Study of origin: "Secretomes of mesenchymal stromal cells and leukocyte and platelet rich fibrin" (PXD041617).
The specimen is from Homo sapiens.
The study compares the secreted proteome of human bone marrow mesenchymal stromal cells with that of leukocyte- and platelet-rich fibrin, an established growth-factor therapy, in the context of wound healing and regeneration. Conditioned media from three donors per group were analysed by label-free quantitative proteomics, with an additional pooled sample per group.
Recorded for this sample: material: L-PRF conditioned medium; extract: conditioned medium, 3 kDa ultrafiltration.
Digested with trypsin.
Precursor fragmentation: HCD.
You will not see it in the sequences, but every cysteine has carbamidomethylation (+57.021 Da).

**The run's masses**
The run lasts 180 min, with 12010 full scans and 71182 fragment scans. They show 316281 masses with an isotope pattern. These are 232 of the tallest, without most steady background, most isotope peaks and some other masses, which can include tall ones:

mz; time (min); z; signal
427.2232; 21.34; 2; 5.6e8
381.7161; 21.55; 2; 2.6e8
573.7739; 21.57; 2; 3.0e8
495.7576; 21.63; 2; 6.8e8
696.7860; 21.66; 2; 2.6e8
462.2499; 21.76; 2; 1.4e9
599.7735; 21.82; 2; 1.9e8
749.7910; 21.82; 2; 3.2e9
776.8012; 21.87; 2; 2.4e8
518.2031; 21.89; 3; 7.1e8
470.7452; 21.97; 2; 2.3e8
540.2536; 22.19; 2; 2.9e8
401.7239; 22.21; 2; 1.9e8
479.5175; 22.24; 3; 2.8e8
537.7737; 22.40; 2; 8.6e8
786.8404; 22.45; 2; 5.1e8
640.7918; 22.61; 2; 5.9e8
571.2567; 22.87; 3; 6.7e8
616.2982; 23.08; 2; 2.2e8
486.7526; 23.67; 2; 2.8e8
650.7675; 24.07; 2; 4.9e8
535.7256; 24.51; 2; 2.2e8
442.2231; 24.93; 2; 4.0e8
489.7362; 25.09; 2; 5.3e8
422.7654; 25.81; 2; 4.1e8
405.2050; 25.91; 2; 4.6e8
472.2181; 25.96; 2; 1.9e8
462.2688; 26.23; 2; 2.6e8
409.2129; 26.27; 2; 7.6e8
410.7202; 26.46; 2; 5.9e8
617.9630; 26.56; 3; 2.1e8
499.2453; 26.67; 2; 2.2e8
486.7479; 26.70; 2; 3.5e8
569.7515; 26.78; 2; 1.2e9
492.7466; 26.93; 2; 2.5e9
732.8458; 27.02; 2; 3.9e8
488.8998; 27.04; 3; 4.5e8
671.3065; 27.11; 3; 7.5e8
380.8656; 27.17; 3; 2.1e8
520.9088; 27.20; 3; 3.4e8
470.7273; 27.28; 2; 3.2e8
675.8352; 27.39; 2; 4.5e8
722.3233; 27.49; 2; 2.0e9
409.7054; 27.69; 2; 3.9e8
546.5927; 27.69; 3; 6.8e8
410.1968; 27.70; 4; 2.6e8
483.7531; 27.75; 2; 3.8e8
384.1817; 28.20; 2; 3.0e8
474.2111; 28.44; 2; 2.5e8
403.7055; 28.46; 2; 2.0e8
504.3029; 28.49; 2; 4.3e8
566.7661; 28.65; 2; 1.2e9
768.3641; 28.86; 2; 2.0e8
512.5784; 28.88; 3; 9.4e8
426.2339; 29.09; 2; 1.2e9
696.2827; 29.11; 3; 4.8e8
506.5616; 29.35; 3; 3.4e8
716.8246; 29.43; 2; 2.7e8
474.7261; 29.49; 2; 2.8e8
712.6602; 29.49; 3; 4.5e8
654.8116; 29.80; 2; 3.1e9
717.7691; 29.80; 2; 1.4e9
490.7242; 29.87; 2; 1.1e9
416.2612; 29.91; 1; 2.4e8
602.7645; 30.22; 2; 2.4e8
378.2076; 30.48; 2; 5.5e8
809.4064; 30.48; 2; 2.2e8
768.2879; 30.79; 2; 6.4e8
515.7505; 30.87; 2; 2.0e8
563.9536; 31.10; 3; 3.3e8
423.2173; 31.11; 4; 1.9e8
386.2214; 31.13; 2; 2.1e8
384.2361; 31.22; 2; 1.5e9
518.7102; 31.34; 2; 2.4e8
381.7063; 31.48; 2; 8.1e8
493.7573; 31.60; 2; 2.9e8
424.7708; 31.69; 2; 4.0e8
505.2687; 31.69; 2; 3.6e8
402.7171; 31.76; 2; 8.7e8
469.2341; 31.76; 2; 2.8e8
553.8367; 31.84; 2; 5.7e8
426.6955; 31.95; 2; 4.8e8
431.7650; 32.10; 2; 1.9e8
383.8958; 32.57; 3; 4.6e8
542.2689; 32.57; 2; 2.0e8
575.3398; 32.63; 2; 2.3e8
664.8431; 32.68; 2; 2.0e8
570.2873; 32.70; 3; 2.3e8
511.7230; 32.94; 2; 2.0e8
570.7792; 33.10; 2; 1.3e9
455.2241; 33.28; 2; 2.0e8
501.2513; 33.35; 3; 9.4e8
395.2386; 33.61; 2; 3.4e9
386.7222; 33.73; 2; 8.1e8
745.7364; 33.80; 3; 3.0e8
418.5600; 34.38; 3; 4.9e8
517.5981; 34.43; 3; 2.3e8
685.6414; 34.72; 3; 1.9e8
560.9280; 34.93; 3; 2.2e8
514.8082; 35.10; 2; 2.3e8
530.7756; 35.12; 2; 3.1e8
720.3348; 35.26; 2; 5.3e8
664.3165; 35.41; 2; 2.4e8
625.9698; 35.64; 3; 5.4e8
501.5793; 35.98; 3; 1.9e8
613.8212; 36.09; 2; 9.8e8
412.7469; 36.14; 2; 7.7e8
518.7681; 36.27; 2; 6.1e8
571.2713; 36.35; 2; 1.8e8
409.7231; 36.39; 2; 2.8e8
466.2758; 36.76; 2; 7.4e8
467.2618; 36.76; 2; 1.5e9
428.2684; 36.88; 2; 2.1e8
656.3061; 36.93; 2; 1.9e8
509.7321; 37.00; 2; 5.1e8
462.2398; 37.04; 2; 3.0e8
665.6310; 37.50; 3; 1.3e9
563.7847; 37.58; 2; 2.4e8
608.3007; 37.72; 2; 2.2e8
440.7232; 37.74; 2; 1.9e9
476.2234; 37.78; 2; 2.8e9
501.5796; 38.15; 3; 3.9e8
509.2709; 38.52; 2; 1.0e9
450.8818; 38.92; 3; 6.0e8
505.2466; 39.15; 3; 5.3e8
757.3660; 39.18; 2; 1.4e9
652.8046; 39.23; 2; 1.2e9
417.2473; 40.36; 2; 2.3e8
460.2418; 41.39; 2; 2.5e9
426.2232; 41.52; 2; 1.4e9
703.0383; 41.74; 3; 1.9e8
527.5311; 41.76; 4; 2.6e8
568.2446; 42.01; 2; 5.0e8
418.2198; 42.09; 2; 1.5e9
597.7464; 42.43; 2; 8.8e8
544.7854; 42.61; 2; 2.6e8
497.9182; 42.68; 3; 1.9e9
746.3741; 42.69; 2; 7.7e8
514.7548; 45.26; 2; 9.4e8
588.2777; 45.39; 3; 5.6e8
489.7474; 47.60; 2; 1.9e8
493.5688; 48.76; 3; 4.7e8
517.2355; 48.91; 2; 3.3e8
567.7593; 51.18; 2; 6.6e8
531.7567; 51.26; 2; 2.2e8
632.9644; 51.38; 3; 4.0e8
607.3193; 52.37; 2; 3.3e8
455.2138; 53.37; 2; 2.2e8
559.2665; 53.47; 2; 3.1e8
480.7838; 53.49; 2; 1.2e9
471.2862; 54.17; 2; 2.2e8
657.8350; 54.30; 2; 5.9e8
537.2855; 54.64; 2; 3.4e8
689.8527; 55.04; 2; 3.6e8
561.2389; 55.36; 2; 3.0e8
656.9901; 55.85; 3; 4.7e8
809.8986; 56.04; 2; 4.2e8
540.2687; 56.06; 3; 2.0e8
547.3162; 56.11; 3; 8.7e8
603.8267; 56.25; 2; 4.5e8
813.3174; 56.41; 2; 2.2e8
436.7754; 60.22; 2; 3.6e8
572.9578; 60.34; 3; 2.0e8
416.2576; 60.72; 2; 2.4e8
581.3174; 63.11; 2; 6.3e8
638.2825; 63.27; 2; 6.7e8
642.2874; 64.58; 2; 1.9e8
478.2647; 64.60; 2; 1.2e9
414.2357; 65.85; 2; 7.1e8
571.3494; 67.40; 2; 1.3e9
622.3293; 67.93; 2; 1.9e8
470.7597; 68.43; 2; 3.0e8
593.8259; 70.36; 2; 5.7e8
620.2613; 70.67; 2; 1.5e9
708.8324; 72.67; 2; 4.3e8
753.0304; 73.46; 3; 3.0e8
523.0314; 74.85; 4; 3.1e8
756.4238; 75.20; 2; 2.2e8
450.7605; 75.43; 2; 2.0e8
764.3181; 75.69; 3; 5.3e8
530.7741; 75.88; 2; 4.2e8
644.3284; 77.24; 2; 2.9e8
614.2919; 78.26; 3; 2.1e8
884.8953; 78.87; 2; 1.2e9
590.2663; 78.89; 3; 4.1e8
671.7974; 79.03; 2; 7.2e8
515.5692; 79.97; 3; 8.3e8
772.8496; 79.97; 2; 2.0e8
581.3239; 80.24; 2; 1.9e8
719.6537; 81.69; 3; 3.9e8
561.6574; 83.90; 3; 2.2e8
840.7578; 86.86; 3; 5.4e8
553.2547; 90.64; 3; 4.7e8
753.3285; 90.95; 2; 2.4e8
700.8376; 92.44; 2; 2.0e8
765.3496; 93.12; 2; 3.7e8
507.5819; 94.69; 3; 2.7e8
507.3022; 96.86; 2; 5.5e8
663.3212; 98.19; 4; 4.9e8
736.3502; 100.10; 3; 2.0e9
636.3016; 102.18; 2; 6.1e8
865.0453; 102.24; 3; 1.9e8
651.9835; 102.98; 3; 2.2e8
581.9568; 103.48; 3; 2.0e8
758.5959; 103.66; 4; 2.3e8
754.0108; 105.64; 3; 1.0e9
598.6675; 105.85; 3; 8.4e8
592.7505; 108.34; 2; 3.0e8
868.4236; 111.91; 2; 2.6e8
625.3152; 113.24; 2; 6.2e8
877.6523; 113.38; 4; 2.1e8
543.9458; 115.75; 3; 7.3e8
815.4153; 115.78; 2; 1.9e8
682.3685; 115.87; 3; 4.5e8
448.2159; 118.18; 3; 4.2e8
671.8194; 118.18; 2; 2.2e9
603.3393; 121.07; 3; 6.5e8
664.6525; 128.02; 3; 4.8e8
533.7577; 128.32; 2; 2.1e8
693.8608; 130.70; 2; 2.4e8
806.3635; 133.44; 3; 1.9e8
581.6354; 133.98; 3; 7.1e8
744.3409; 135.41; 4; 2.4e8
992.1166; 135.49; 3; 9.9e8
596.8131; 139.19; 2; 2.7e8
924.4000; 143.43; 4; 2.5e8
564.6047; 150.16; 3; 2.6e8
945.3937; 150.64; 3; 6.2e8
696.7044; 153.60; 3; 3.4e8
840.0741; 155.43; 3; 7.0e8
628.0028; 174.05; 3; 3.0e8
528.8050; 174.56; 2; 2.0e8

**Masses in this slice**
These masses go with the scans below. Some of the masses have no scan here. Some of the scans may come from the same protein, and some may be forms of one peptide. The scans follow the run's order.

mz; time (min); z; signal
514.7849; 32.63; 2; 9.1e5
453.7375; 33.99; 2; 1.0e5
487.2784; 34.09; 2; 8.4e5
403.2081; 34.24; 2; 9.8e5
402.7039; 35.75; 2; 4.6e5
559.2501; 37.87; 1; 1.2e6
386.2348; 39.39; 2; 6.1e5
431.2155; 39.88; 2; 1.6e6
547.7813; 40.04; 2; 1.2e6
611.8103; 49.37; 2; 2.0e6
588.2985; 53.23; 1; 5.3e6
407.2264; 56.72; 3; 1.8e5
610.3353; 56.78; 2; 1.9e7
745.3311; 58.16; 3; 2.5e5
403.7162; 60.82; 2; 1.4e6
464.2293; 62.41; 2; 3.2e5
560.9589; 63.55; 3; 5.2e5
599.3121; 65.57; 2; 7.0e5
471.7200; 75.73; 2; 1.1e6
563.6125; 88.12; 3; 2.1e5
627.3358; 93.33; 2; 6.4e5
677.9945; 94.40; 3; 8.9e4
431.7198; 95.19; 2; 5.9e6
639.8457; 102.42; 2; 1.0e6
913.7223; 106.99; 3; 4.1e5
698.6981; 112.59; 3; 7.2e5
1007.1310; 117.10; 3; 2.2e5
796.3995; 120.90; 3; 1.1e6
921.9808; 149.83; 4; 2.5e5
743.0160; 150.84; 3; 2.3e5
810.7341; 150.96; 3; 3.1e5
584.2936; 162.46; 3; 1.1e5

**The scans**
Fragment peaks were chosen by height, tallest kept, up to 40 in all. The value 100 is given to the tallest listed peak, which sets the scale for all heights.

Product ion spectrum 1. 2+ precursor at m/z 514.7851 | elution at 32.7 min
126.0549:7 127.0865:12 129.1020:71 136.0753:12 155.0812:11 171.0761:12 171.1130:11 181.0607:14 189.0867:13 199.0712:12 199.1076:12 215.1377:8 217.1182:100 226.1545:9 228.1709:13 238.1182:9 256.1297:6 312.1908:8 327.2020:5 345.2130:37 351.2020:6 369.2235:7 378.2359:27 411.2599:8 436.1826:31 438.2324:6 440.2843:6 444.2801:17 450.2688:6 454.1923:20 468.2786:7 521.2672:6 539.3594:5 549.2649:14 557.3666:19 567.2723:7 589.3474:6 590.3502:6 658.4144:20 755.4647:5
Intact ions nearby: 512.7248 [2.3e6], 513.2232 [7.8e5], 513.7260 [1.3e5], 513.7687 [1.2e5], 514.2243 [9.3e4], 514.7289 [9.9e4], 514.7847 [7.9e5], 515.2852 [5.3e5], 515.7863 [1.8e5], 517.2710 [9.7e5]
Fragment annotation: y2 = 217.1182, y3 = 345.2130, y4 = 444.2801, y5 = 557.3666, y6 = 658.4144, y7 = 755.4647, y7^2 = 378.2359, y9^2 = 450.2688, y2-18 = 199.1076, y3-18 = 327.2020, y5-18 = 539.3594, b2-18 = 199.0712, b5-18 = 454.1923, b6-18 = 567.2723, a2 = 189.0867, int GP-28 = 127.0865, int GP = 155.0812, int TL = 215.1377, int KP = 226.1545, int VK = 228.1709, int GPT-18 = 238.1182, int GPT = 256.1297, int PTL = 312.1908, int PTLV = 411.2599
Top hit: ESGPTLVKPT
Confidence: near certain, 99%
Source protein: Immunoglobulin heavy variable 2-5 (IGHV2-5, P01817)

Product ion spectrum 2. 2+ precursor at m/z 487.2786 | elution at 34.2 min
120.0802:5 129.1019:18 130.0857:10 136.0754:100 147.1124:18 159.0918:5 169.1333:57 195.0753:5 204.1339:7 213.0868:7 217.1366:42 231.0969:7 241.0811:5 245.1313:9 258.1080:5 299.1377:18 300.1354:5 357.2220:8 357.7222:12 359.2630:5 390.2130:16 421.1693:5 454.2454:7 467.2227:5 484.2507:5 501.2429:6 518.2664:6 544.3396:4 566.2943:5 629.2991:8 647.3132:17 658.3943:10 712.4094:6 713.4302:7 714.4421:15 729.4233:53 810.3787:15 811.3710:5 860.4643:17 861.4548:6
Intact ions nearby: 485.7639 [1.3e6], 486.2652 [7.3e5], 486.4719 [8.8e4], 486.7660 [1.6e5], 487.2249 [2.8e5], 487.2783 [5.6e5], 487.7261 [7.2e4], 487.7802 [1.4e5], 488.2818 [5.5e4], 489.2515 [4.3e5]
Fragment annotation: y1 = 147.1124, y3 = 359.2630, y5 = 544.3396, y7 = 729.4233, y8 = 860.4643, b2 = 245.1313, y1-18 = 129.1019, y1-17 = 130.0857, a2 = 217.1366
Top hit: LMANGQLVK
Confidence: near certain, 99%
Source protein: Rab GDP dissociation inhibitor beta (GDI2, P50395) (or a close relative)

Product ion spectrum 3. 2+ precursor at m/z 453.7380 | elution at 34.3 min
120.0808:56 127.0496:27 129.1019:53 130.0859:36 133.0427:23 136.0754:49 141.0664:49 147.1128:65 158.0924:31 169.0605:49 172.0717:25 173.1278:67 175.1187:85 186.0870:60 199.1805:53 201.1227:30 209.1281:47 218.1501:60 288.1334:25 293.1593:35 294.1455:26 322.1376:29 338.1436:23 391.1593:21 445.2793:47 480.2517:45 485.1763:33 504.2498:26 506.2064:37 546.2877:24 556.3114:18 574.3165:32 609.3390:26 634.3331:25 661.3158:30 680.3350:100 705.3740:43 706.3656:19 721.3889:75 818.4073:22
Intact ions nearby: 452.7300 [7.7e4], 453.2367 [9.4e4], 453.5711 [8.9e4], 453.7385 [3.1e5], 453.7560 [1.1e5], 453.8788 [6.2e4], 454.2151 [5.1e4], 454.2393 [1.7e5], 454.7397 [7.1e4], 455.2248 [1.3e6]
Fragment annotation: y1 = 147.1128, y2 = 218.1501, y4 = 445.2793, y5 = 574.3165, y6 = 721.3889, b2 = 186.0870, y1-18 = 129.1019, y1-17 = 130.0859, y2-17 = 201.1227, y5-18 = 556.3114, y7-17 = 818.4073, b2-17 = 169.0605, a2 = 158.0924, int NFE = 391.1593, F immonium = 120.0808
Top hit: ANFENLAK
Confidence: very likely, 90%
Source protein: Src substrate cortactin (CTTN, Q14247)

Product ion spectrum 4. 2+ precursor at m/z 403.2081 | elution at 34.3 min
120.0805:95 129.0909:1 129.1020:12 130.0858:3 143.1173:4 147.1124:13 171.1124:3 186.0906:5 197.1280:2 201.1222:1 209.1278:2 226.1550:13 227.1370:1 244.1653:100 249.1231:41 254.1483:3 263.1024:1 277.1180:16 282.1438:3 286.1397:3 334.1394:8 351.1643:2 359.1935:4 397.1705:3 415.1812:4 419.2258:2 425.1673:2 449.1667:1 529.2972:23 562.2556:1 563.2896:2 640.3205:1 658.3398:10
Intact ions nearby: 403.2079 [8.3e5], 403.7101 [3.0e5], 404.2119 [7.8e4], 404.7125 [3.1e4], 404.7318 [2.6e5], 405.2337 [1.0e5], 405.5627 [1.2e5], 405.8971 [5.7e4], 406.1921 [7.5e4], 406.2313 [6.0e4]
Fragment annotation: y1 = 147.1124, y2 = 244.1653, y3 = 359.1935, y5 = 529.2972, y6 = 658.3398, b2 = 277.1180, b3 = 334.1394, b5 = 562.2556, y1-18 = 129.1020, y1-17 = 130.0858, y2-18 = 226.1550, y2-17 = 227.1370, a2 = 249.1231, int GI-28 = 143.1173, int GI = 171.1124, int GID = 286.1397, int EGID = 415.1812, F immonium = 120.0805
Top hit: FEGIDPK
Confidence: near certain, 99%
Source protein: Rab GDP dissociation inhibitor beta (GDI2, P50395)

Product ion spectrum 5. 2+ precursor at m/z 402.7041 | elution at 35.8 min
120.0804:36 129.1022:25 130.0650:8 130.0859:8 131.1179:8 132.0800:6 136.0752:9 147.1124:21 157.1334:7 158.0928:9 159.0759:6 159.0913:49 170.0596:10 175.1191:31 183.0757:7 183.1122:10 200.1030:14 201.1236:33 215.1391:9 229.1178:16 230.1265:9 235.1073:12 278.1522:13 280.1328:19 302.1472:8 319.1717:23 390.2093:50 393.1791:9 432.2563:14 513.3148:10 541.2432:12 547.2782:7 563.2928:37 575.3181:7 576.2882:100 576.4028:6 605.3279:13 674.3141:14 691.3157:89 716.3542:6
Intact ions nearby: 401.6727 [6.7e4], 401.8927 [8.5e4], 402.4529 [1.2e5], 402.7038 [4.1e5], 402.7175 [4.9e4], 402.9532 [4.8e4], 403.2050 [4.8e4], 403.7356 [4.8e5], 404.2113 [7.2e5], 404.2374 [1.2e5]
Fragment annotation: y1 = 175.1191, y3 = 319.1717, y4 = 390.2093, y5 = 576.2882, y6 = 691.3157, b2 = 229.1178, y1-17 = 158.0928, y3-17 = 302.1472, y5-17^2 = 280.1328, a2 = 201.1236, int AS = 159.0759, W immonium = 159.0913
Top hit: IDWASGR
Confidence: near certain, 99%
Source protein: Ficolin-3 (FCN3, O75636)

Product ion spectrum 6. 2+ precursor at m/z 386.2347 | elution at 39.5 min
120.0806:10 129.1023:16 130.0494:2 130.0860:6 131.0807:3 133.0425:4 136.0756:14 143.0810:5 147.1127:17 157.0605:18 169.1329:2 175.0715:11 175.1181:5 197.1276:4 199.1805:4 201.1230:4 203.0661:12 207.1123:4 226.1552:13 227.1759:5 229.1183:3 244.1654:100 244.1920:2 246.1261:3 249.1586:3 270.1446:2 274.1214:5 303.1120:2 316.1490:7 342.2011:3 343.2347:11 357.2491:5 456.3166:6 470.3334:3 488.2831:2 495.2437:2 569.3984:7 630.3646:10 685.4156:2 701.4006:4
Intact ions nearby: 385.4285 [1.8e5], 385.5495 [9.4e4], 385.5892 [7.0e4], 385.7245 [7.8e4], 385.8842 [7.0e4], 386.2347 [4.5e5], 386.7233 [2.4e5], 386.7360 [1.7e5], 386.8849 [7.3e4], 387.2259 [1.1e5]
Fragment annotation: y1 = 147.1127, y2 = 244.1654, y3 = 343.2347, y4 = 456.3166, y5 = 569.3984, b2 = 203.0661, b3 = 316.1490, y1-18 = 129.1023, y1-17 = 130.0860, y2-18 = 226.1552, a2 = 175.0715, int VP-28 = 169.1329, int VP = 197.1276, int LL-28 = 199.1805, int DL-28 = 201.1230, int LL = 227.1759, int DL = 229.1183, int DLL = 342.2011
Top hit: SDLLVPK
Confidence: near certain, 99%
Source protein: Rab GDP dissociation inhibitor beta (GDI2, P50395)

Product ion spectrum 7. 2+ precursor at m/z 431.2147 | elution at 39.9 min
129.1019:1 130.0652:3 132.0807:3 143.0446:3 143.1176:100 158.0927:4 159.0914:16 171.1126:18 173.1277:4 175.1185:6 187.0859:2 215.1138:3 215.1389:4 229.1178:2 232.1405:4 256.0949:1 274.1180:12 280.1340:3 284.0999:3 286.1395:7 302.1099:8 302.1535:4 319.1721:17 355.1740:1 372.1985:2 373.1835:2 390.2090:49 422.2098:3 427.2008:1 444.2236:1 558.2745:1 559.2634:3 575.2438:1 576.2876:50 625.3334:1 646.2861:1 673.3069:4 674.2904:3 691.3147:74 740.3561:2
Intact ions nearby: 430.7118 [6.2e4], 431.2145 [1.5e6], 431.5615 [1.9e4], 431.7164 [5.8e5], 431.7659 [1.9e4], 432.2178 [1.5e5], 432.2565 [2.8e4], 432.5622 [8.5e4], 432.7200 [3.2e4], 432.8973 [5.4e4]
Against scan 5, the neutral mass is about 57.02 Da heavier. Shared peaks include that scan's y1, y3, y4, y5 and y6. Moved by the same mass: that scan's b2 to 286.1395 (b3 here).
Fragment annotation: y1 = 175.1185, y2 = 232.1405, y3 = 319.1721, y4 = 390.2090, y5 = 576.2876, y6 = 691.3147, b2 = 171.1126, b3 = 286.1395, y1-17 = 158.0927, y2-17 = 215.1138, y4-18 = 372.1985, y4-17 = 373.1835, y5-18 = 558.2745, y5-17 = 559.2634, y5-17^2 = 280.1340, y6-18 = 673.3069, y6-17 = 674.2904, a2 = 143.1176, parent-18^2 = 422.2098, int ID = 229.1178, W immonium = 159.0914
Top hit: GIDWASGR
Confidence: near certain, 99%
Source protein: Ficolin-3 (FCN3, O75636)

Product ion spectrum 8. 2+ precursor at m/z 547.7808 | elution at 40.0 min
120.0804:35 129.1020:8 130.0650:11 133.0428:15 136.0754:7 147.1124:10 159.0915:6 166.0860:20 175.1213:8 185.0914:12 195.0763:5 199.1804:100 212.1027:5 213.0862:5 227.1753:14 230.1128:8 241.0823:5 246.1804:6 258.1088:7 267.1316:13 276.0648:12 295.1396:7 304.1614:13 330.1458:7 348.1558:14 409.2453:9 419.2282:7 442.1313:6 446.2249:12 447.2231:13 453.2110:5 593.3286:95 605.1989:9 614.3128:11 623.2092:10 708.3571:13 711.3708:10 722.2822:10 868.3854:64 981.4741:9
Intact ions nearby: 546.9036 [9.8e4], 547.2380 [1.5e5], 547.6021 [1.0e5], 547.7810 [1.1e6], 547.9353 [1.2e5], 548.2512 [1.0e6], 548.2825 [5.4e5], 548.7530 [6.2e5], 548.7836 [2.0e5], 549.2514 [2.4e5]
Fragment annotation: y1 = 147.1124, y2 = 246.1804, y3 = 409.2453, y5 = 593.3286, y6 = 708.3571, y7 = 868.3854, y8 = 981.4741, b2 = 227.1753, y1-18 = 129.1020, a2 = 199.1804, int PS = 185.0914, int DP = 213.0862, int CD = 276.0648, int PSY-18 = 330.1458, int PSY = 348.1558, int PSYV = 447.2231, C(cam) immonium = 133.0428, Y immonium = 136.0754
Top hit: LICDPSYVK
Confidence: near certain, 99%
Source protein: Rab GDP dissociation inhibitor beta (GDI2, P50395)

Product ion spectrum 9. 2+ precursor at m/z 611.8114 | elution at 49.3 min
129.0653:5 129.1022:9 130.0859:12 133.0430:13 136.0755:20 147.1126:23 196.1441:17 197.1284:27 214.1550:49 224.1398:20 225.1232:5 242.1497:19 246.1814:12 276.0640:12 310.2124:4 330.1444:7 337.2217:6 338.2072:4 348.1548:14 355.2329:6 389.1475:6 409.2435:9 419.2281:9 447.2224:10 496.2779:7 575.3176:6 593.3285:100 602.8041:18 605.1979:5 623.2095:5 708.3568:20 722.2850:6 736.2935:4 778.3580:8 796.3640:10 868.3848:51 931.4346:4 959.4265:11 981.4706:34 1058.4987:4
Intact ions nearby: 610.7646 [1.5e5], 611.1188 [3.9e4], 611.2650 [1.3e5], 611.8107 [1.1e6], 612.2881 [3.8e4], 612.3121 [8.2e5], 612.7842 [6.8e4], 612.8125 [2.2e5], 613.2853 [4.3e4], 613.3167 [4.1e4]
Against scan 8, the neutral mass is about 128.06 Da heavier. Shared peaks include that scan's y1, y2, y3, y5, y6, y7 and y8. Shifted by that mass: scan 8's b2 to 355.2329 (b3 here).
Fragment annotation: y1 = 147.1126, y2 = 246.1814, y3 = 409.2435, y4 = 496.2779, y5 = 593.3285, y6 = 708.3568, y7 = 868.3848, y8 = 981.4706, b2 = 242.1497, b3 = 355.2329, y1-18 = 129.1022, y1-17 = 130.0859, y5-18 = 575.3176, b2-18 = 224.1398, b2-17 = 225.1232, b3-18 = 337.2217, b3-17 = 338.2072, b7-18 = 796.3640, b8-18 = 959.4265, b9-18 = 1058.4987, a2 = 214.1550, parent-18^2 = 602.8041, int CD = 276.0640, int PSY-18 = 330.1444, int PSY = 348.1548, int ICD = 389.1475, int PSYV = 447.2224, C(cam) immonium = 133.0430, Y immonium = 136.0755
Top hit: QLICDPSYVK
Confidence: near certain, 99%
Source protein: Rab GDP dissociation inhibitor beta (GDI2, P50395)

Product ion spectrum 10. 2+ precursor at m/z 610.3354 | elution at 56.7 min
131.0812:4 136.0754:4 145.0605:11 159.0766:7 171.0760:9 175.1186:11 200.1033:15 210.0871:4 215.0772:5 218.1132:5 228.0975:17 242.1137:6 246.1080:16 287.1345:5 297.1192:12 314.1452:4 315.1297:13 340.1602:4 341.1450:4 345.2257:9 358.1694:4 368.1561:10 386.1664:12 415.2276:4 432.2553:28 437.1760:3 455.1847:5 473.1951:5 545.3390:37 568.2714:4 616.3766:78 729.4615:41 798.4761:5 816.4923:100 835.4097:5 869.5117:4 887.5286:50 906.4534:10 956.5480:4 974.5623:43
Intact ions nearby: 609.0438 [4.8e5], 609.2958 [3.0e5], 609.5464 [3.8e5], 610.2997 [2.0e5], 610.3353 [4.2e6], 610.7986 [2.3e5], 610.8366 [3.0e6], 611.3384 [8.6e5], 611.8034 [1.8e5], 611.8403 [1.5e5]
Fragment annotation: y1 = 175.1186, y3 = 345.2257, y4 = 432.2553, y5 = 545.3390, y6 = 616.3766, y7 = 729.4615, y8 = 816.4923, y9 = 887.5286, y10 = 974.5623, b2 = 145.0605, b3 = 246.1080, y4-17 = 415.2276, y8-18 = 798.4761, y9-18 = 869.5117, y10-18 = 956.5480, b3-18 = 228.0975, b4-18 = 315.1297, b5-18 = 386.1664, b6-18 = 473.1951, a3 = 218.1132, int GT-28 = 131.0812, int GT = 159.0766
Top hit: SGTSASLAISGLR
Confidence: near certain, 99%
Source protein: Immunoglobulin lambda variable 1-47 (IGLV1-47, P01700)

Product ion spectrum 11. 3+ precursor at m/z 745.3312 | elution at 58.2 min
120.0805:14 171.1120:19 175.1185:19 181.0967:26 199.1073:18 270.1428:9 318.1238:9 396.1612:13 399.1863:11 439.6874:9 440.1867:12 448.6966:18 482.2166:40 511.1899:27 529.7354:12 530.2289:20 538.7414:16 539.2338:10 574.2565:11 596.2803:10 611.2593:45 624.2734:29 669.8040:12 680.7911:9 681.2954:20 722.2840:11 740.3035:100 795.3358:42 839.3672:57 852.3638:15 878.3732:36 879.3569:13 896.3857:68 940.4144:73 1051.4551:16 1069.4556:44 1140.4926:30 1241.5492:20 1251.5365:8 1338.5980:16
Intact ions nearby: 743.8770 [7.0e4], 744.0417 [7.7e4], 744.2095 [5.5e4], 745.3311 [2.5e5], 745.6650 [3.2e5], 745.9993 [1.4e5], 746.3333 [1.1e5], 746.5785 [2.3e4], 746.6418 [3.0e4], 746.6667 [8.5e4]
Fragment annotation: y1 = 175.1185, y3 = 482.2166, y4 = 611.2593, y5 = 740.3035, y6 = 839.3672, y7 = 940.4144, y8 = 1069.4556, y9 = 1140.4926, y10 = 1241.5492, y11 = 1338.5980, y11^2 = 669.8040, b4 = 396.1612, b5 = 511.1899, b6 = 624.2734, b7 = 681.2954, b8 = 795.3358, b9 = 896.3857, b9^2 = 448.6966, y2-17 = 318.1238, y5-18 = 722.2840, y8-18 = 1051.4551, b9-18 = 878.3732, b9-17 = 879.3569, b9-18^2 = 439.6874, b9-17^2 = 440.1867, b11-18^2 = 538.7414, b11-17^2 = 539.2338, b12-18^2 = 574.2565, a6 = 596.2803, int IG = 171.1120, int TP-18 = 181.0967, int TP = 199.1073, int PTA = 270.1428, int PTAE = 399.1863, F immonium = 120.0805
Top hit: SGNHDIGNTPTAETVEEFCR
Confidence: near certain, 99%
Source protein: Serine/threonine-protein phosphatase CPPED1 (CPPED1, Q9BRF8)

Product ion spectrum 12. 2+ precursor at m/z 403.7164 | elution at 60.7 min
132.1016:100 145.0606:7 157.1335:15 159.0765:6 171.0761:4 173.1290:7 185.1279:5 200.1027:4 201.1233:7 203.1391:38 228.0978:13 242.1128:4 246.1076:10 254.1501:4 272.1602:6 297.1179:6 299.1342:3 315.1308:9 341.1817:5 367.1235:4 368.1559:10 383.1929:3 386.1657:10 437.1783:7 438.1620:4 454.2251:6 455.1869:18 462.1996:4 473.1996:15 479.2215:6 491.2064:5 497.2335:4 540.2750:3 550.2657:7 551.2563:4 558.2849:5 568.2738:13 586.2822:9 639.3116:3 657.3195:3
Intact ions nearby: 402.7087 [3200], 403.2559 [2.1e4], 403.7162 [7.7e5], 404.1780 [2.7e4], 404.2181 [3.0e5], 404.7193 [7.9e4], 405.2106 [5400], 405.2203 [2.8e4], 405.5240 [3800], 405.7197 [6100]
Against scan 10, this peptide measures about 413.24 Da lighter. Recurring here: scan 10's b2 and b3. Moved by the same mass: that scan's y5 to 132.1016 (y1 here), y6 to 203.1391 (y2 here).
Fragment annotation: y1 = 132.1016, y2 = 203.1391, b2 = 145.0606, b3 = 246.1076, b6 = 491.2064, y2-18 = 185.1279, b3-18 = 228.0978, b4-18 = 315.1308, b5-18 = 386.1657, b6-18 = 473.1996, b7-18 = 586.2822, b8-18 = 657.3195, int GT = 159.0765, int SL-28 = 173.1290, int SL = 201.1233, int ASL-18 = 254.1501, int ASL = 272.1602
Top hit: SGTSASLAI
Confidence: near certain, 99%
Source protein: Immunoglobulin lambda variable 1-47 (IGLV1-47, P01700) (or a close relative)

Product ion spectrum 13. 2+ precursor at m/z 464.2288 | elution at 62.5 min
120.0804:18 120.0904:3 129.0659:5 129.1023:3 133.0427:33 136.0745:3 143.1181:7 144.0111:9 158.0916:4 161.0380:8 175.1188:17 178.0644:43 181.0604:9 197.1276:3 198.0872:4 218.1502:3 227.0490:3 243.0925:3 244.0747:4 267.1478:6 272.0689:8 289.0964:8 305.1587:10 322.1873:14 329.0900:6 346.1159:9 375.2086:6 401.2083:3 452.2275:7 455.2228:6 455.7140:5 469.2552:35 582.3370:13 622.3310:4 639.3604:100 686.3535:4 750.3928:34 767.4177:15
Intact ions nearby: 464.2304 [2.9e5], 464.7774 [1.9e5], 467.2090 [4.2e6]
Fragment annotation: y1 = 175.1188, y2 = 322.1873, y3 = 469.2552, y4 = 582.3370, y5 = 639.3604, y6 = 767.4177, b2 = 289.0964, b3 = 346.1159, y1-17 = 158.0916, y2-17 = 305.1587, y3-17 = 452.2275, y5-17 = 622.3310, y6-17 = 750.3928, b2-17 = 272.0689, b3-17 = 329.0900, a1 = 133.0427, parent-18^2 = 455.2228, parent-17^2 = 455.7140, F immonium = 120.0804
Top hit: CQGLFFR
Confidence: near certain, 99%
Source protein: Hypoxia up-regulated protein 1 (HYOU1, Q9Y4L1)

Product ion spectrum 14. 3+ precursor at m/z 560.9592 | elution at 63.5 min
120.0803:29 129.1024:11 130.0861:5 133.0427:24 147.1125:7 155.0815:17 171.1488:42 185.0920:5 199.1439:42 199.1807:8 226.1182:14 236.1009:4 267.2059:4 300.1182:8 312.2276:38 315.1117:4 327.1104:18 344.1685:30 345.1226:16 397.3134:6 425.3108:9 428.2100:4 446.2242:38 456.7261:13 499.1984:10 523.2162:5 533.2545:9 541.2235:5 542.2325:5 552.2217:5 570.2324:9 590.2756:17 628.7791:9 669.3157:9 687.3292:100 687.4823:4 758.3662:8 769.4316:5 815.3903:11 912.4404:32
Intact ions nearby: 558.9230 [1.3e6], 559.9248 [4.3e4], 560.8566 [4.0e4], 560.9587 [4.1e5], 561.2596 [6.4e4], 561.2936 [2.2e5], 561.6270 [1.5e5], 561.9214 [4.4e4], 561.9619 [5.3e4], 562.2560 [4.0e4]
Fragment annotation: y1 = 147.1125, y4 = 446.2242, y5 = 533.2545, y6 = 590.2756, y7 = 687.3292, y7^2 = 344.1685, y8 = 758.3662, y9 = 815.3903, y10 = 912.4404, y10^2 = 456.7261, y13^2 = 628.7791, b2 = 199.1439, b3 = 312.2276, b4 = 425.3108, b7 = 769.4316, y1-18 = 129.1024, y1-17 = 130.0861, y4-18 = 428.2100, y7-18 = 669.3157, a2 = 171.1488, a4 = 397.3134, int PG = 155.0815, int PS = 185.0920, int PGA = 226.1182, int P(ox)GE = 300.1182, int CPG = 315.1117, int PSC-18 = 327.1104, int PSC = 345.1226, int PSCPG = 499.1984, int PGSP(ox)GE = 541.2235, int PSCPGA = 570.2324, C(cam) immonium = 133.0427
Top hit: VVLLPSCPGAPGSP(ox)GEK
Confidence: likely, 70%
Source protein: Ficolin-3 (FCN3, O75636), if the peptide is right

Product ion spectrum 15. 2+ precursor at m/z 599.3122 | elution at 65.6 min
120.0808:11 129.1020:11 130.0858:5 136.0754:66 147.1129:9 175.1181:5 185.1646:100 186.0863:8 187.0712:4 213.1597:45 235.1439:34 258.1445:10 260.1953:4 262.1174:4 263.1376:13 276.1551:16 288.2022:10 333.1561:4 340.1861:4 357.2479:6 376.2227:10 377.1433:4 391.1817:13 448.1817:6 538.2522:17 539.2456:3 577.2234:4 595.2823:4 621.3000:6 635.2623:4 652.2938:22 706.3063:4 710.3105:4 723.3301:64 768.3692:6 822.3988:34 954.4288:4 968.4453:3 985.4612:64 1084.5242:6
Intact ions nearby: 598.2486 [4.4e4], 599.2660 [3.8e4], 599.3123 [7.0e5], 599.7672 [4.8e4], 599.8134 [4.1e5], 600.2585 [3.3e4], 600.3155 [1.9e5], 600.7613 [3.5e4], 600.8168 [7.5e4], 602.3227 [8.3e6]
Fragment annotation: y1 = 147.1129, y2 = 276.1551, y3 = 391.1817, y4 = 538.2522, y5 = 652.2938, y6 = 723.3301, y7 = 822.3988, y8 = 985.4612, y9 = 1084.5242, b2 = 213.1597, b3 = 376.2227, y1-18 = 129.1020, y1-17 = 130.0858, y2-18 = 258.1445, y5-17 = 635.2623, y6-17 = 706.3063, a2 = 185.1646, int AN = 186.0863, int VY-28 = 235.1439, int NF = 262.1174, int VY = 263.1376, int ANF = 333.1561, int NFD = 377.1433, int ANFD = 448.1817, F immonium = 120.0808, Y immonium = 136.0754
Top hit: LVYVANFDEK
Confidence: near certain, 99%
Source protein: Rab GDP dissociation inhibitor beta (GDI2, P50395)

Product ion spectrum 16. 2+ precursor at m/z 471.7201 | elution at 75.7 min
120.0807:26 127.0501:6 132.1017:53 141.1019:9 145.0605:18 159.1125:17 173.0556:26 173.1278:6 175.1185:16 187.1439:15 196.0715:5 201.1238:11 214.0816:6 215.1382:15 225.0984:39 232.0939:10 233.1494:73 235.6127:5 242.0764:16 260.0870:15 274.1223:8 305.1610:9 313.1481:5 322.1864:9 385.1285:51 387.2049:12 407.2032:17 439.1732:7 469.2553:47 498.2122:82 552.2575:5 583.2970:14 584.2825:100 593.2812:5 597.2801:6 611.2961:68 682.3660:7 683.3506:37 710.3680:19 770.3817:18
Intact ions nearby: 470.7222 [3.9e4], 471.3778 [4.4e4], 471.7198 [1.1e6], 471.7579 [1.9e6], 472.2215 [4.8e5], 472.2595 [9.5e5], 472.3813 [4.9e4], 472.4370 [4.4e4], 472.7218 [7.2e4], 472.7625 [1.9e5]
Fragment annotation: y1 = 175.1185, y2 = 322.1864, y3 = 469.2553, y4 = 584.2825, y5 = 683.3506, y6 = 770.3817, b2 = 173.0556, b3 = 260.0870, y2-17 = 305.1610, b3-18 = 242.0764, a2 = 145.0605, a3 = 232.0939, F immonium = 120.0807
Top hit: DGSVDFFR
Confidence: near certain, 99%
Source protein: Ficolin-3 (FCN3, O75636)

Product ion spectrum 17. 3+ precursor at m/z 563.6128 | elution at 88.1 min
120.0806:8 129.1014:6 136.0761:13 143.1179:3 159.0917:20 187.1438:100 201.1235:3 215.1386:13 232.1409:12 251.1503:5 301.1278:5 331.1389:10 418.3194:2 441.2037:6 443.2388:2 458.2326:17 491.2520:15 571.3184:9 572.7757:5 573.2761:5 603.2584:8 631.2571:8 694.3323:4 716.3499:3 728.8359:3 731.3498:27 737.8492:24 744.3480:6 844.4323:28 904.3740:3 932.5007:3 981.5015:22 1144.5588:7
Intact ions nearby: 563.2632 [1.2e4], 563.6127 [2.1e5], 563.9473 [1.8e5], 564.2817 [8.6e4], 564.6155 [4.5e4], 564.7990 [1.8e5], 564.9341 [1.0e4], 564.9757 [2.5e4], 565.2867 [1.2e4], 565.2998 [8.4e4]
Fragment annotation: y2 = 232.1409, y4 = 458.2326, y5 = 571.3184, y6 = 731.3498, y7 = 844.4323, y8 = 981.5015, y8^2 = 491.2520, y9 = 1144.5588, y9^2 = 572.7757, y11^2 = 694.3323, y12^2 = 737.8492, b2 = 215.1386, y4-17 = 441.2037, y12-18^2 = 728.8359, a2 = 187.1438, int LS = 201.1235, int HL = 251.1503, int YH = 301.1278, int SGW = 331.1389, Y immonium = 136.0761, W immonium = 159.0917, y9^2 iso1 = 573.2761
Top hit: TLSGWYHLCLPEGR
Confidence: near certain, 99%
Source protein: Ficolin-3 (FCN3, O75636)

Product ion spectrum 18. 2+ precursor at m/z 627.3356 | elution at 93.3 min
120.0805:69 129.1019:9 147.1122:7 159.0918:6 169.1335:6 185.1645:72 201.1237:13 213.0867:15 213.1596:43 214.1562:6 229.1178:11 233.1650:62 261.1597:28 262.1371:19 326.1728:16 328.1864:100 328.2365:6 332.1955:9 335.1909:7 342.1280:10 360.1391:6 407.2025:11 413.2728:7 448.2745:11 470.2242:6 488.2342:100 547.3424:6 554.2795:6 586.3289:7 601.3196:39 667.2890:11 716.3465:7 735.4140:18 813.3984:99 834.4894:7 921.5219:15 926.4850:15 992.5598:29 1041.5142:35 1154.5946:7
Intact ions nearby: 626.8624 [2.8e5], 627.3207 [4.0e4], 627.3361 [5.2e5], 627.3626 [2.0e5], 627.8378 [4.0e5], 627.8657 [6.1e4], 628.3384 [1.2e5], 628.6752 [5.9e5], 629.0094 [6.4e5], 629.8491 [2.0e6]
Fragment annotation: y1 = 147.1122, y2 = 262.1371, y4 = 488.2342, y5 = 601.3196, y6 = 716.3465, y7 = 813.3984, y7^2 = 407.2025, y8 = 926.4850, y9 = 1041.5142, y10 = 1154.5946, b2 = 213.1596, b3 = 328.1864, y1-18 = 129.1019, y4-18 = 470.2242, a2 = 185.1645, int LD-28 = 201.1237, int PD = 213.0867, int LD = 229.1178, int DLP = 326.1728, int PED = 342.1280, int PDLPED = 667.2890
Top hit: VLDLPDLPEDK
Confidence: near certain, 99%
Source protein: Hypoxia up-regulated protein 1 (HYOU1, Q9Y4L1)

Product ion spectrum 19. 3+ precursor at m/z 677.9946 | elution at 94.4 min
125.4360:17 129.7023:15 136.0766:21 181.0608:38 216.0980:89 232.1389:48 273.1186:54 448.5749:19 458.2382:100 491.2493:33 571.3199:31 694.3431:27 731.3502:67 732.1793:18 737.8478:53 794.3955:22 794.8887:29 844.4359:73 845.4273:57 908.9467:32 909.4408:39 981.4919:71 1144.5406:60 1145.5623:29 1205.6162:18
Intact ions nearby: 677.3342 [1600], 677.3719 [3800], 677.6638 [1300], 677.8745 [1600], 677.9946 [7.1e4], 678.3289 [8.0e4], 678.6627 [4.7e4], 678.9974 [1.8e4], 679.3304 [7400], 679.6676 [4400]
Compared with scan 17, this peptide measures about 343.15 Da heavier. The peaks in common include scan 17's y5, y6, y7, y8, y8^2, y9, y11^2 and y12^2.
Fragment annotation: y2 = 232.1389, y4 = 458.2382, y5 = 571.3199, y6 = 731.3502, y7 = 844.4359, y8 = 981.4919, y8^2 = 491.2493, y9 = 1144.5406, y11^2 = 694.3431, y12^2 = 737.8478, y13^2 = 794.3955, y16^2 = 908.9467, b2 = 216.0980, b3 = 273.1186, Y immonium = 136.0766, y16^2 iso1 = 909.4408
Top hit: SQGATLSGWYHLCLPEGR
Confidence: near certain, 99%
Source protein: Ficolin-3 (FCN3, O75636)

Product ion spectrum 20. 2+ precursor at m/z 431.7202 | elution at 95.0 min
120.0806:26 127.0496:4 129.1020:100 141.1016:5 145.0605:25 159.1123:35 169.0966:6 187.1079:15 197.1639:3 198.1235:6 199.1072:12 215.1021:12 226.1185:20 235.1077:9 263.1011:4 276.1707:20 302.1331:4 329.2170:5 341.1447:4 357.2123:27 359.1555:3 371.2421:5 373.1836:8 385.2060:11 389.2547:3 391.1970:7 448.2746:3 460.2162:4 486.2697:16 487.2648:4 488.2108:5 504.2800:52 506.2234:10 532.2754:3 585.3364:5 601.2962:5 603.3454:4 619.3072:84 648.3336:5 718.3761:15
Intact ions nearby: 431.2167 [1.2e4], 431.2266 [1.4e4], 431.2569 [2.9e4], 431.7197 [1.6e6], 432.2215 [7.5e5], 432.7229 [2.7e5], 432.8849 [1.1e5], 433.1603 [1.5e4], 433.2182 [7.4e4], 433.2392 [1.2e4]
Fragment annotation: no assignments
Top hit: not identified

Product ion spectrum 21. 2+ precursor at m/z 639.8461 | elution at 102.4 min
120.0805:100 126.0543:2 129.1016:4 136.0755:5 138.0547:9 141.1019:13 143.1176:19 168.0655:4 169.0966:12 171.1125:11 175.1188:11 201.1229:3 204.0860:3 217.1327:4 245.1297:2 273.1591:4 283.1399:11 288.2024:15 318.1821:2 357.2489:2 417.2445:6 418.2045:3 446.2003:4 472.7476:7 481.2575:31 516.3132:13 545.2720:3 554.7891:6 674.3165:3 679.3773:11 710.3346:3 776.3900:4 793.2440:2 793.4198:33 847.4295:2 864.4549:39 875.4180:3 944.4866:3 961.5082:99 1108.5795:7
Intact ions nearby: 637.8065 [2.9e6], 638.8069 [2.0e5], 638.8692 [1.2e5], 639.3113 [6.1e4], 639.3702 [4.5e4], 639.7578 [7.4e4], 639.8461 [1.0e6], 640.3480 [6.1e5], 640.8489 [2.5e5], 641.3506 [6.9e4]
Fragment annotation: y1 = 175.1188, y2 = 288.2024, y3 = 417.2445, y4 = 516.3132, y5 = 679.3773, y6 = 793.4198, y7 = 864.4549, y8 = 961.5082, y8^2 = 481.2575, y9 = 1108.5795, y9^2 = 554.7891, b2 = 171.1125, b3 = 318.1821, y6-17 = 776.3900, y7-17 = 847.4295, y8-17 = 944.4866, y8-17^2 = 472.7476, a2 = 143.1176, int PA-28 = 141.1019, int PA = 169.0966, int FP-28 = 217.1327, int FP = 245.1297, int PAN = 283.1399, int PANY = 446.2003, int PANYV = 545.2720, int PANYVE = 674.3165, F immonium = 120.0805, Y immonium = 136.0755
Top hit: GLFPANYVELR
Confidence: near certain, 99%
Source protein: Src substrate cortactin (CTTN, Q14247)

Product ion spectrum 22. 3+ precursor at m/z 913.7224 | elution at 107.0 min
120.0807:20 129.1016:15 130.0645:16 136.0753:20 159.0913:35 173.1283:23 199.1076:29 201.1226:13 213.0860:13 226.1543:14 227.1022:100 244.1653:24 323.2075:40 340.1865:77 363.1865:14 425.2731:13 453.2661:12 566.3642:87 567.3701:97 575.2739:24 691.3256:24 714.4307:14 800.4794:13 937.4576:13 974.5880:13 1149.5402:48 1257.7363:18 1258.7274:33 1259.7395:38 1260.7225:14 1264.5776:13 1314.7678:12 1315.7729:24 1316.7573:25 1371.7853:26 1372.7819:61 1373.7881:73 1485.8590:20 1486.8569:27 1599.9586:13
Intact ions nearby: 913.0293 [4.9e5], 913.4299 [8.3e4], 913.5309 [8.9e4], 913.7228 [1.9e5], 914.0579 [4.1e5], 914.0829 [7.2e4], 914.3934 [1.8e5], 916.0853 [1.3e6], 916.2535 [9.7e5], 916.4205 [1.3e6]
Fragment annotation: y3 = 363.1865, y6 = 691.3256, y8 = 937.4576, y10 = 1149.5402, y10^2 = 575.2739, y11 = 1264.5776, b2 = 201.1226, y1-18 = 129.1016, a2 = 173.1283, a3 = 244.1653, F immonium = 120.0807, W immonium = 159.0913
Top hit: SIAQDDAGADDWETDPDFVNDVSEK
Confidence: very likely, 90%
Source protein: Src substrate cortactin (CTTN, Q14247)

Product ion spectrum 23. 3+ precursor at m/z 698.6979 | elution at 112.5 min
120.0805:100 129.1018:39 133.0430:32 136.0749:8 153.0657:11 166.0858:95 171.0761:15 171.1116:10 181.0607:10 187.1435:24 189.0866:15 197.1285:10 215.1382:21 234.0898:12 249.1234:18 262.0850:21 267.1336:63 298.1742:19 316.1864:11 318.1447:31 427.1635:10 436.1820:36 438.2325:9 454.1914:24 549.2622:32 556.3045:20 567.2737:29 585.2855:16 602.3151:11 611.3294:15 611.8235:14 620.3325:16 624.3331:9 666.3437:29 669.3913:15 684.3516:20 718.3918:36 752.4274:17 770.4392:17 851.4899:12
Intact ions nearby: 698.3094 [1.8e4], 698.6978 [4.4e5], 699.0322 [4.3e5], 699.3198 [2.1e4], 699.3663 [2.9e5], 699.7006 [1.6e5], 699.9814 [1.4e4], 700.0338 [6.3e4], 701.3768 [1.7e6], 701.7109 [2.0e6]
Fragment annotation: y1 = 166.0858, y2 = 267.1336, y3 = 427.1635, b6 = 585.2855, b7 = 684.3516, b12^2 = 620.3325, y2-18 = 249.1234, b5-18 = 454.1914, b6-18 = 567.2737, b7-18 = 666.3437, b12-18^2 = 611.3294, b12-17^2 = 611.8235, b14-18^2 = 718.3918, a2 = 189.0866, int TL-28 = 187.1435, int TL-18 = 197.1285, int TL = 215.1382, int TC-28 = 234.0898, int TC = 262.0850, int TLT-18 = 298.1742, int TLT = 316.1864, F immonium = 120.0805, C(cam) immonium = 133.0430
Top hit: ESGPTLVKPTQTLTLTCTF
Confidence: very likely, 90%
Source protein: Immunoglobulin heavy variable 2-5 (IGHV2-5, P01817)

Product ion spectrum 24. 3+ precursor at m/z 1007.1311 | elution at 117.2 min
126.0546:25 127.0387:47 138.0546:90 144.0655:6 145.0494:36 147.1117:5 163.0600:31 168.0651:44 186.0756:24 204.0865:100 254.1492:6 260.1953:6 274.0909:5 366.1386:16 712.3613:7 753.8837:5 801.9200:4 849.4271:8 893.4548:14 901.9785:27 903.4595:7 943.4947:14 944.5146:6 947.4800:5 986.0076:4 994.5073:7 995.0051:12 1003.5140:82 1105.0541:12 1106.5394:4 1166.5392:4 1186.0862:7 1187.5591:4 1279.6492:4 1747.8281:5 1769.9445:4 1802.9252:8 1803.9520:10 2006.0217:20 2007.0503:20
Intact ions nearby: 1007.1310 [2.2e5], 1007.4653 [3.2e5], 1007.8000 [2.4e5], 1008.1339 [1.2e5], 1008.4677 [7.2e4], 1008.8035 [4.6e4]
Fragment annotation: y1 = 147.1117, y2 = 260.1953, y6 = 712.3613, y7 = 849.4271, y14^2 = 801.9200, b3-18 = 254.1492, HexNAc fragment oxonium = 138.0546, HexNAc fragment oxonium = 144.0655, HexNAc-2H2O oxonium = 168.0651, HexNAc-H2O oxonium = 186.0756, HexNAc oxonium = 204.0865, HexHexNAc oxonium = 366.1386, Y0^2 = 901.9785, Y1^2 = 1003.5140, Y2^2 = 1105.0541, Y3^2 = 1186.0862, Y0 = 1802.9252, Y1 = 2006.0217
Top hit: LSALDNLLN(HexNAc2Hex5)HSSMFLK
Confidence: very likely, 90%
Source protein: Hypoxia up-regulated protein 1 (HYOU1, Q9Y4L1)

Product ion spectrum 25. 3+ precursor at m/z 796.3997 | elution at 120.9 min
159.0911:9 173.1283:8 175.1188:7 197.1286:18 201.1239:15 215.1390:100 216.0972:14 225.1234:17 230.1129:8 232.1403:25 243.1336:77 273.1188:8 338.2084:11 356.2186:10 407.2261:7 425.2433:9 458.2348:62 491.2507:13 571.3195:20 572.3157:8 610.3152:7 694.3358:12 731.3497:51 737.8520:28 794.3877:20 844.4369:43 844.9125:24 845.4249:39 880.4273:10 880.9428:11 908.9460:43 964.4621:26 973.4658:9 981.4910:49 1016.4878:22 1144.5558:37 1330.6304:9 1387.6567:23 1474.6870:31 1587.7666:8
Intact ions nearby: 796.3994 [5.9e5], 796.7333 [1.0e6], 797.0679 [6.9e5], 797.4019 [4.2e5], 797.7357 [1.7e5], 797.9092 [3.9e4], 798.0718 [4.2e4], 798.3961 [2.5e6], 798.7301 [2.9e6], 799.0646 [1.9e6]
Against scan 19, the neutral mass is about 355.22 Da heavier. Shared peaks include that scan's y6, y7, y8, y8^2, y9, y11^2, y12^2 and y13^2.
Fragment annotation: y1 = 175.1188, y2 = 232.1403, y4 = 458.2348, y6 = 731.3497, y7 = 844.4369, y8 = 981.4910, y8^2 = 491.2507, y9 = 1144.5558, y10 = 1330.6304, y11 = 1387.6567, y11^2 = 694.3358, y12 = 1474.6870, y12^2 = 737.8520, y13 = 1587.7666, y13^2 = 794.3877, y14^2 = 844.9125, y15^2 = 880.4273, y18^2 = 1016.4878, b2 = 243.1336, b3 = 356.2186, b16^2 = 908.9460, y8-17 = 964.4621, b2-18 = 225.1234, b3-18 = 338.2084, b4-18 = 425.2433, b6-18 = 610.3152, a2 = 215.1390, int LS-28 = 173.1283, int LS = 201.1239, int SQ = 216.0972, int GAT = 230.1129, int SQG = 273.1188, W immonium = 159.0911
Top hit: ELLSQGATLSGWYHLCLPEGR
Confidence: near certain, 99%
Source protein: Ficolin-3 (FCN3, O75636)

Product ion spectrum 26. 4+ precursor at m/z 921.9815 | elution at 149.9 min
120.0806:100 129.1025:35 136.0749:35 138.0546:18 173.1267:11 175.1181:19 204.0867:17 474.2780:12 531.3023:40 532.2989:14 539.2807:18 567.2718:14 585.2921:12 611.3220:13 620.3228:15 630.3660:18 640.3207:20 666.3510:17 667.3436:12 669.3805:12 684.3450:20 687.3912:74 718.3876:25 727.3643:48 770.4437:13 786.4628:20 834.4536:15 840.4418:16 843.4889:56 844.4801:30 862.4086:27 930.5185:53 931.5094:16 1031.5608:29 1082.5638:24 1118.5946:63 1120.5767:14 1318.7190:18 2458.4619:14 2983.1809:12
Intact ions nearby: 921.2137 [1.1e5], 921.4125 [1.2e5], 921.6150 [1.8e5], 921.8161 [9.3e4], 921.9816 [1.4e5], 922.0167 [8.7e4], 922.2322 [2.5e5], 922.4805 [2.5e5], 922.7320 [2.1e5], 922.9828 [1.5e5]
Compared with scan 23, the neutral mass is about 1590.83 Da heavier. The peaks in common include scan 23's b6, b7 and b12^2.
Fragment annotation: y1 = 175.1181, y3 = 474.2780, y4 = 531.3023, y5 = 630.3660, y6 = 687.3912, y7 = 786.4628, y8 = 843.4889, y9 = 930.5185, y10 = 1031.5608, y11 = 1118.5946, y13 = 1318.7190, b6 = 585.2921, b7 = 684.3450, b12^2 = 620.3228, b16^2 = 834.4536, b6-18 = 567.2718, b7-18 = 666.3510, b12-18^2 = 611.3220, b14-18^2 = 718.3876, F immonium = 120.0806
Top hit: ESGPTLVKPTQTLTLTCTFSGFSLSTSGVGVGWIR
Confidence: very likely, 90%
Source protein: Immunoglobulin heavy variable 2-5 (IGHV2-5, P01817)

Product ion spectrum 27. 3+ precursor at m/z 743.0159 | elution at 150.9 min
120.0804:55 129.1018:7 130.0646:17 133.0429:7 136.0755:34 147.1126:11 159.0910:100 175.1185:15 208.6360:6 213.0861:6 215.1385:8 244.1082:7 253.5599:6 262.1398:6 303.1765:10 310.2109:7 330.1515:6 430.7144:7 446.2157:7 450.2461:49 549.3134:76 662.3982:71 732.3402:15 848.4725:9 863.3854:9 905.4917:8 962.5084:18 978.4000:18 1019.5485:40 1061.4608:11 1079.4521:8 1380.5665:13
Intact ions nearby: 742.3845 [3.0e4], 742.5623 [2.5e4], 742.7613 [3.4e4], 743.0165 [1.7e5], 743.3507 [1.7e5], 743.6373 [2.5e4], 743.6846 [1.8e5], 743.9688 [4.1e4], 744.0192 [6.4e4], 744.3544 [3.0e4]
Fragment annotation: y1 = 175.1185, y2 = 303.1765, y3 = 450.2461, y4 = 549.3134, y5 = 662.3982, y6 = 848.4725, y7 = 905.4917, y8 = 962.5084, y9 = 1019.5485, b3 = 310.2109, b6 = 732.3402, b7 = 863.3854, b8 = 978.4000, b9 = 1079.4521, b9-18 = 1061.4608, int GW = 244.1082, F immonium = 120.0804, C(cam) immonium = 133.0429, W immonium = 159.0910
Top hit: LPVFCDMDTEGGGWLVFQR
Confidence: near certain, 99%
Source protein: Ficolin-3 (FCN3, O75636)

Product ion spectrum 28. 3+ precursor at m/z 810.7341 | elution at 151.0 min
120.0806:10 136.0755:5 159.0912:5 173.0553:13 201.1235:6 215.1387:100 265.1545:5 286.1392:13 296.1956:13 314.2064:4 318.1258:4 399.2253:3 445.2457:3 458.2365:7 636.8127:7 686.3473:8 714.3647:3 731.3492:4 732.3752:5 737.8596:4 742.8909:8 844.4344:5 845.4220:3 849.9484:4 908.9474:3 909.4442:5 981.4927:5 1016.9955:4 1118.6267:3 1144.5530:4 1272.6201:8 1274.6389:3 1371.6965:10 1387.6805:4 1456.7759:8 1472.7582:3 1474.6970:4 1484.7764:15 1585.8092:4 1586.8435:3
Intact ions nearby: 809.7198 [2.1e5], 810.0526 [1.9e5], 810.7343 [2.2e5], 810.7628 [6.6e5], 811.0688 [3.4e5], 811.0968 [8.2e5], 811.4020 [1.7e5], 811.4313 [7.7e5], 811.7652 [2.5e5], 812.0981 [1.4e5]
Against scan 25, the neutral mass is about 43.00 Da heavier. Shared peaks include that scan's y4, y6, y7, y8, y9, y11, y12 and y12^2. Shifted by that mass: that scan's b2 to 286.1392, b3 to 399.2253.
Fragment annotation: y4 = 458.2365, y6 = 731.3492, y7 = 844.4344, y8 = 981.4927, y9 = 1144.5530, y11 = 1387.6805, y12 = 1474.6970, y12^2 = 737.8596, y16^2 = 908.9474, b1 = 173.0553, b2 = 286.1392, b3 = 399.2253, int LLS-18 = 296.1956, int LLS = 314.2064, Y immonium = 136.0755, W immonium = 159.0912, y16^2 iso1 = 909.4442
Top hit: (carb)-ELLSQGATLSGWYHLCLPEGR
Confidence: very likely, 90%
Source protein: Ficolin-3 (FCN3, O75636)

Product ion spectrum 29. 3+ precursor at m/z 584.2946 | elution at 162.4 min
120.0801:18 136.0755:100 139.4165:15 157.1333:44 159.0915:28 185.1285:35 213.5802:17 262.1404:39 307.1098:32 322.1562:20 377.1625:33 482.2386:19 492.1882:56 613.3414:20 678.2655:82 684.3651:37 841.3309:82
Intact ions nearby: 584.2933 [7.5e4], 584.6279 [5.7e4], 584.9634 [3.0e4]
Fragment annotation: y2 = 262.1404, y3 = 377.1625, y4 = 492.1882, y5 = 678.2655, y6 = 841.3309, b2 = 185.1285, b5 = 613.3414, b6 = 684.3651, b4-18 = 482.2386, a2 = 157.1333, Y immonium = 136.0755, W immonium = 159.0915
Top hit: ALEWLALIYWDDDK
Confidence: near certain, 99%
Source protein: Immunoglobulin heavy variable 2-5 (IGHV2-5, P01817)

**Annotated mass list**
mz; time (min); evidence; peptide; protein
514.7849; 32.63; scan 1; ESGPTLVKPT; IGHV2-5
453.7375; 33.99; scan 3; ANFENLAK; CTTN
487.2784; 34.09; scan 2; LMANGQLVK; GDI2 (or a close relative)
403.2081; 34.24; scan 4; FEGIDPK; GDI2
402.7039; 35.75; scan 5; IDWASGR; FCN3
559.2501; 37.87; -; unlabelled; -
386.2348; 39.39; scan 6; SDLLVPK; GDI2
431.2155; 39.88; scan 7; GIDWASGR; FCN3
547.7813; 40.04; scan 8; LICDPSYVK; GDI2
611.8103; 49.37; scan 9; QLICDPSYVK; GDI2
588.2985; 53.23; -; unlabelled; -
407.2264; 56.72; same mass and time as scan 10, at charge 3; SGTSASLAISGLR; IGLV1-47
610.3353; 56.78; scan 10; SGTSASLAISGLR; IGLV1-47
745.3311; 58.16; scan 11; SGNHDIGNTPTAETVEEFCR; CPPED1
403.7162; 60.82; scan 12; SGTSASLAI; IGLV1-47 (or a close relative)
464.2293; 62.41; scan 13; CQGLFFR; HYOU1
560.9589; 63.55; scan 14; VVLLPSCPGAPGSP(ox)GEK (uncertain); FCN3, if the peptide is right
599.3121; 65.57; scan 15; LVYVANFDEK; GDI2
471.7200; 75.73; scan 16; DGSVDFFR; FCN3
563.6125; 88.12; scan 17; TLSGWYHLCLPEGR; FCN3
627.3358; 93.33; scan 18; VLDLPDLPEDK; HYOU1
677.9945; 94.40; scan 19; SQGATLSGWYHLCLPEGR; FCN3
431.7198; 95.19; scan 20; unlabelled; -
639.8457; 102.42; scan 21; GLFPANYVELR; CTTN
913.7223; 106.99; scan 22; SIAQDDAGADDWETDPDFVNDVSEK; CTTN
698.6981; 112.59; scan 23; ESGPTLVKPTQTLTLTCTF; IGHV2-5
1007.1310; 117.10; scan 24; LSALDNLLN(HexNAc2Hex5)HSSMFLK; HYOU1
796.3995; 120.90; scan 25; ELLSQGATLSGWYHLCLPEGR; FCN3
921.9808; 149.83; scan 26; ESGPTLVKPTQTLTLTCTFSGFSLSTSGVGVGWIR; IGHV2-5
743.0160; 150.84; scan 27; LPVFCDMDTEGGGWLVFQR; FCN3
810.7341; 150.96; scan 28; (carb)-ELLSQGATLSGWYHLCLPEGR; FCN3
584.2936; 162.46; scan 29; ALEWLALIYWDDDK; IGHV2-5

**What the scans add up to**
- Scans 1, 23, 26 and 29: 4 peptides of Immunoglobulin heavy variable 2-5 (IGHV2-5, P01817). These scans cover residues 25-59 and 65-78 of its 119 residues.
- Scans 2, 4, 6, 8, 9 and 15: 6 peptides of Rab GDP dissociation inhibitor beta (GDI2, P50395). These scans cover residues 81-89, 144-153, 158-164, 279-288 and 384-390 of its 445 residues. 1 of the peptides could also come from a close relative.
- Scans 3, 21 and 22: 3 peptides of Src substrate cortactin (CTTN, Q14247). These scans cover residues 11-35, 352-359 and 539-549 of its 550 residues.
- Scans 5, 7, 16, 17, 19, 25, 27 and 28: 7 peptides of Ficolin-3 (FCN3, O75636). These scans cover residues 95-115, 117-135, 138-145 and 278-285 of its 299 residues. Scan 14 may belong here too.
- Scans 10 and 12: 2 peptides of Immunoglobulin lambda variable 1-47 (IGLV1-47, P01700). These scans cover residues 87-99 of its 117 residues. 1 of the peptides could also come from a close relative.
- Scans 13, 18 and 24: 3 peptides of Hypoxia up-regulated protein 1 (HYOU1, Q9Y4L1). These scans cover residues 705-715, 805-811 and 822-837 of its 999 residues.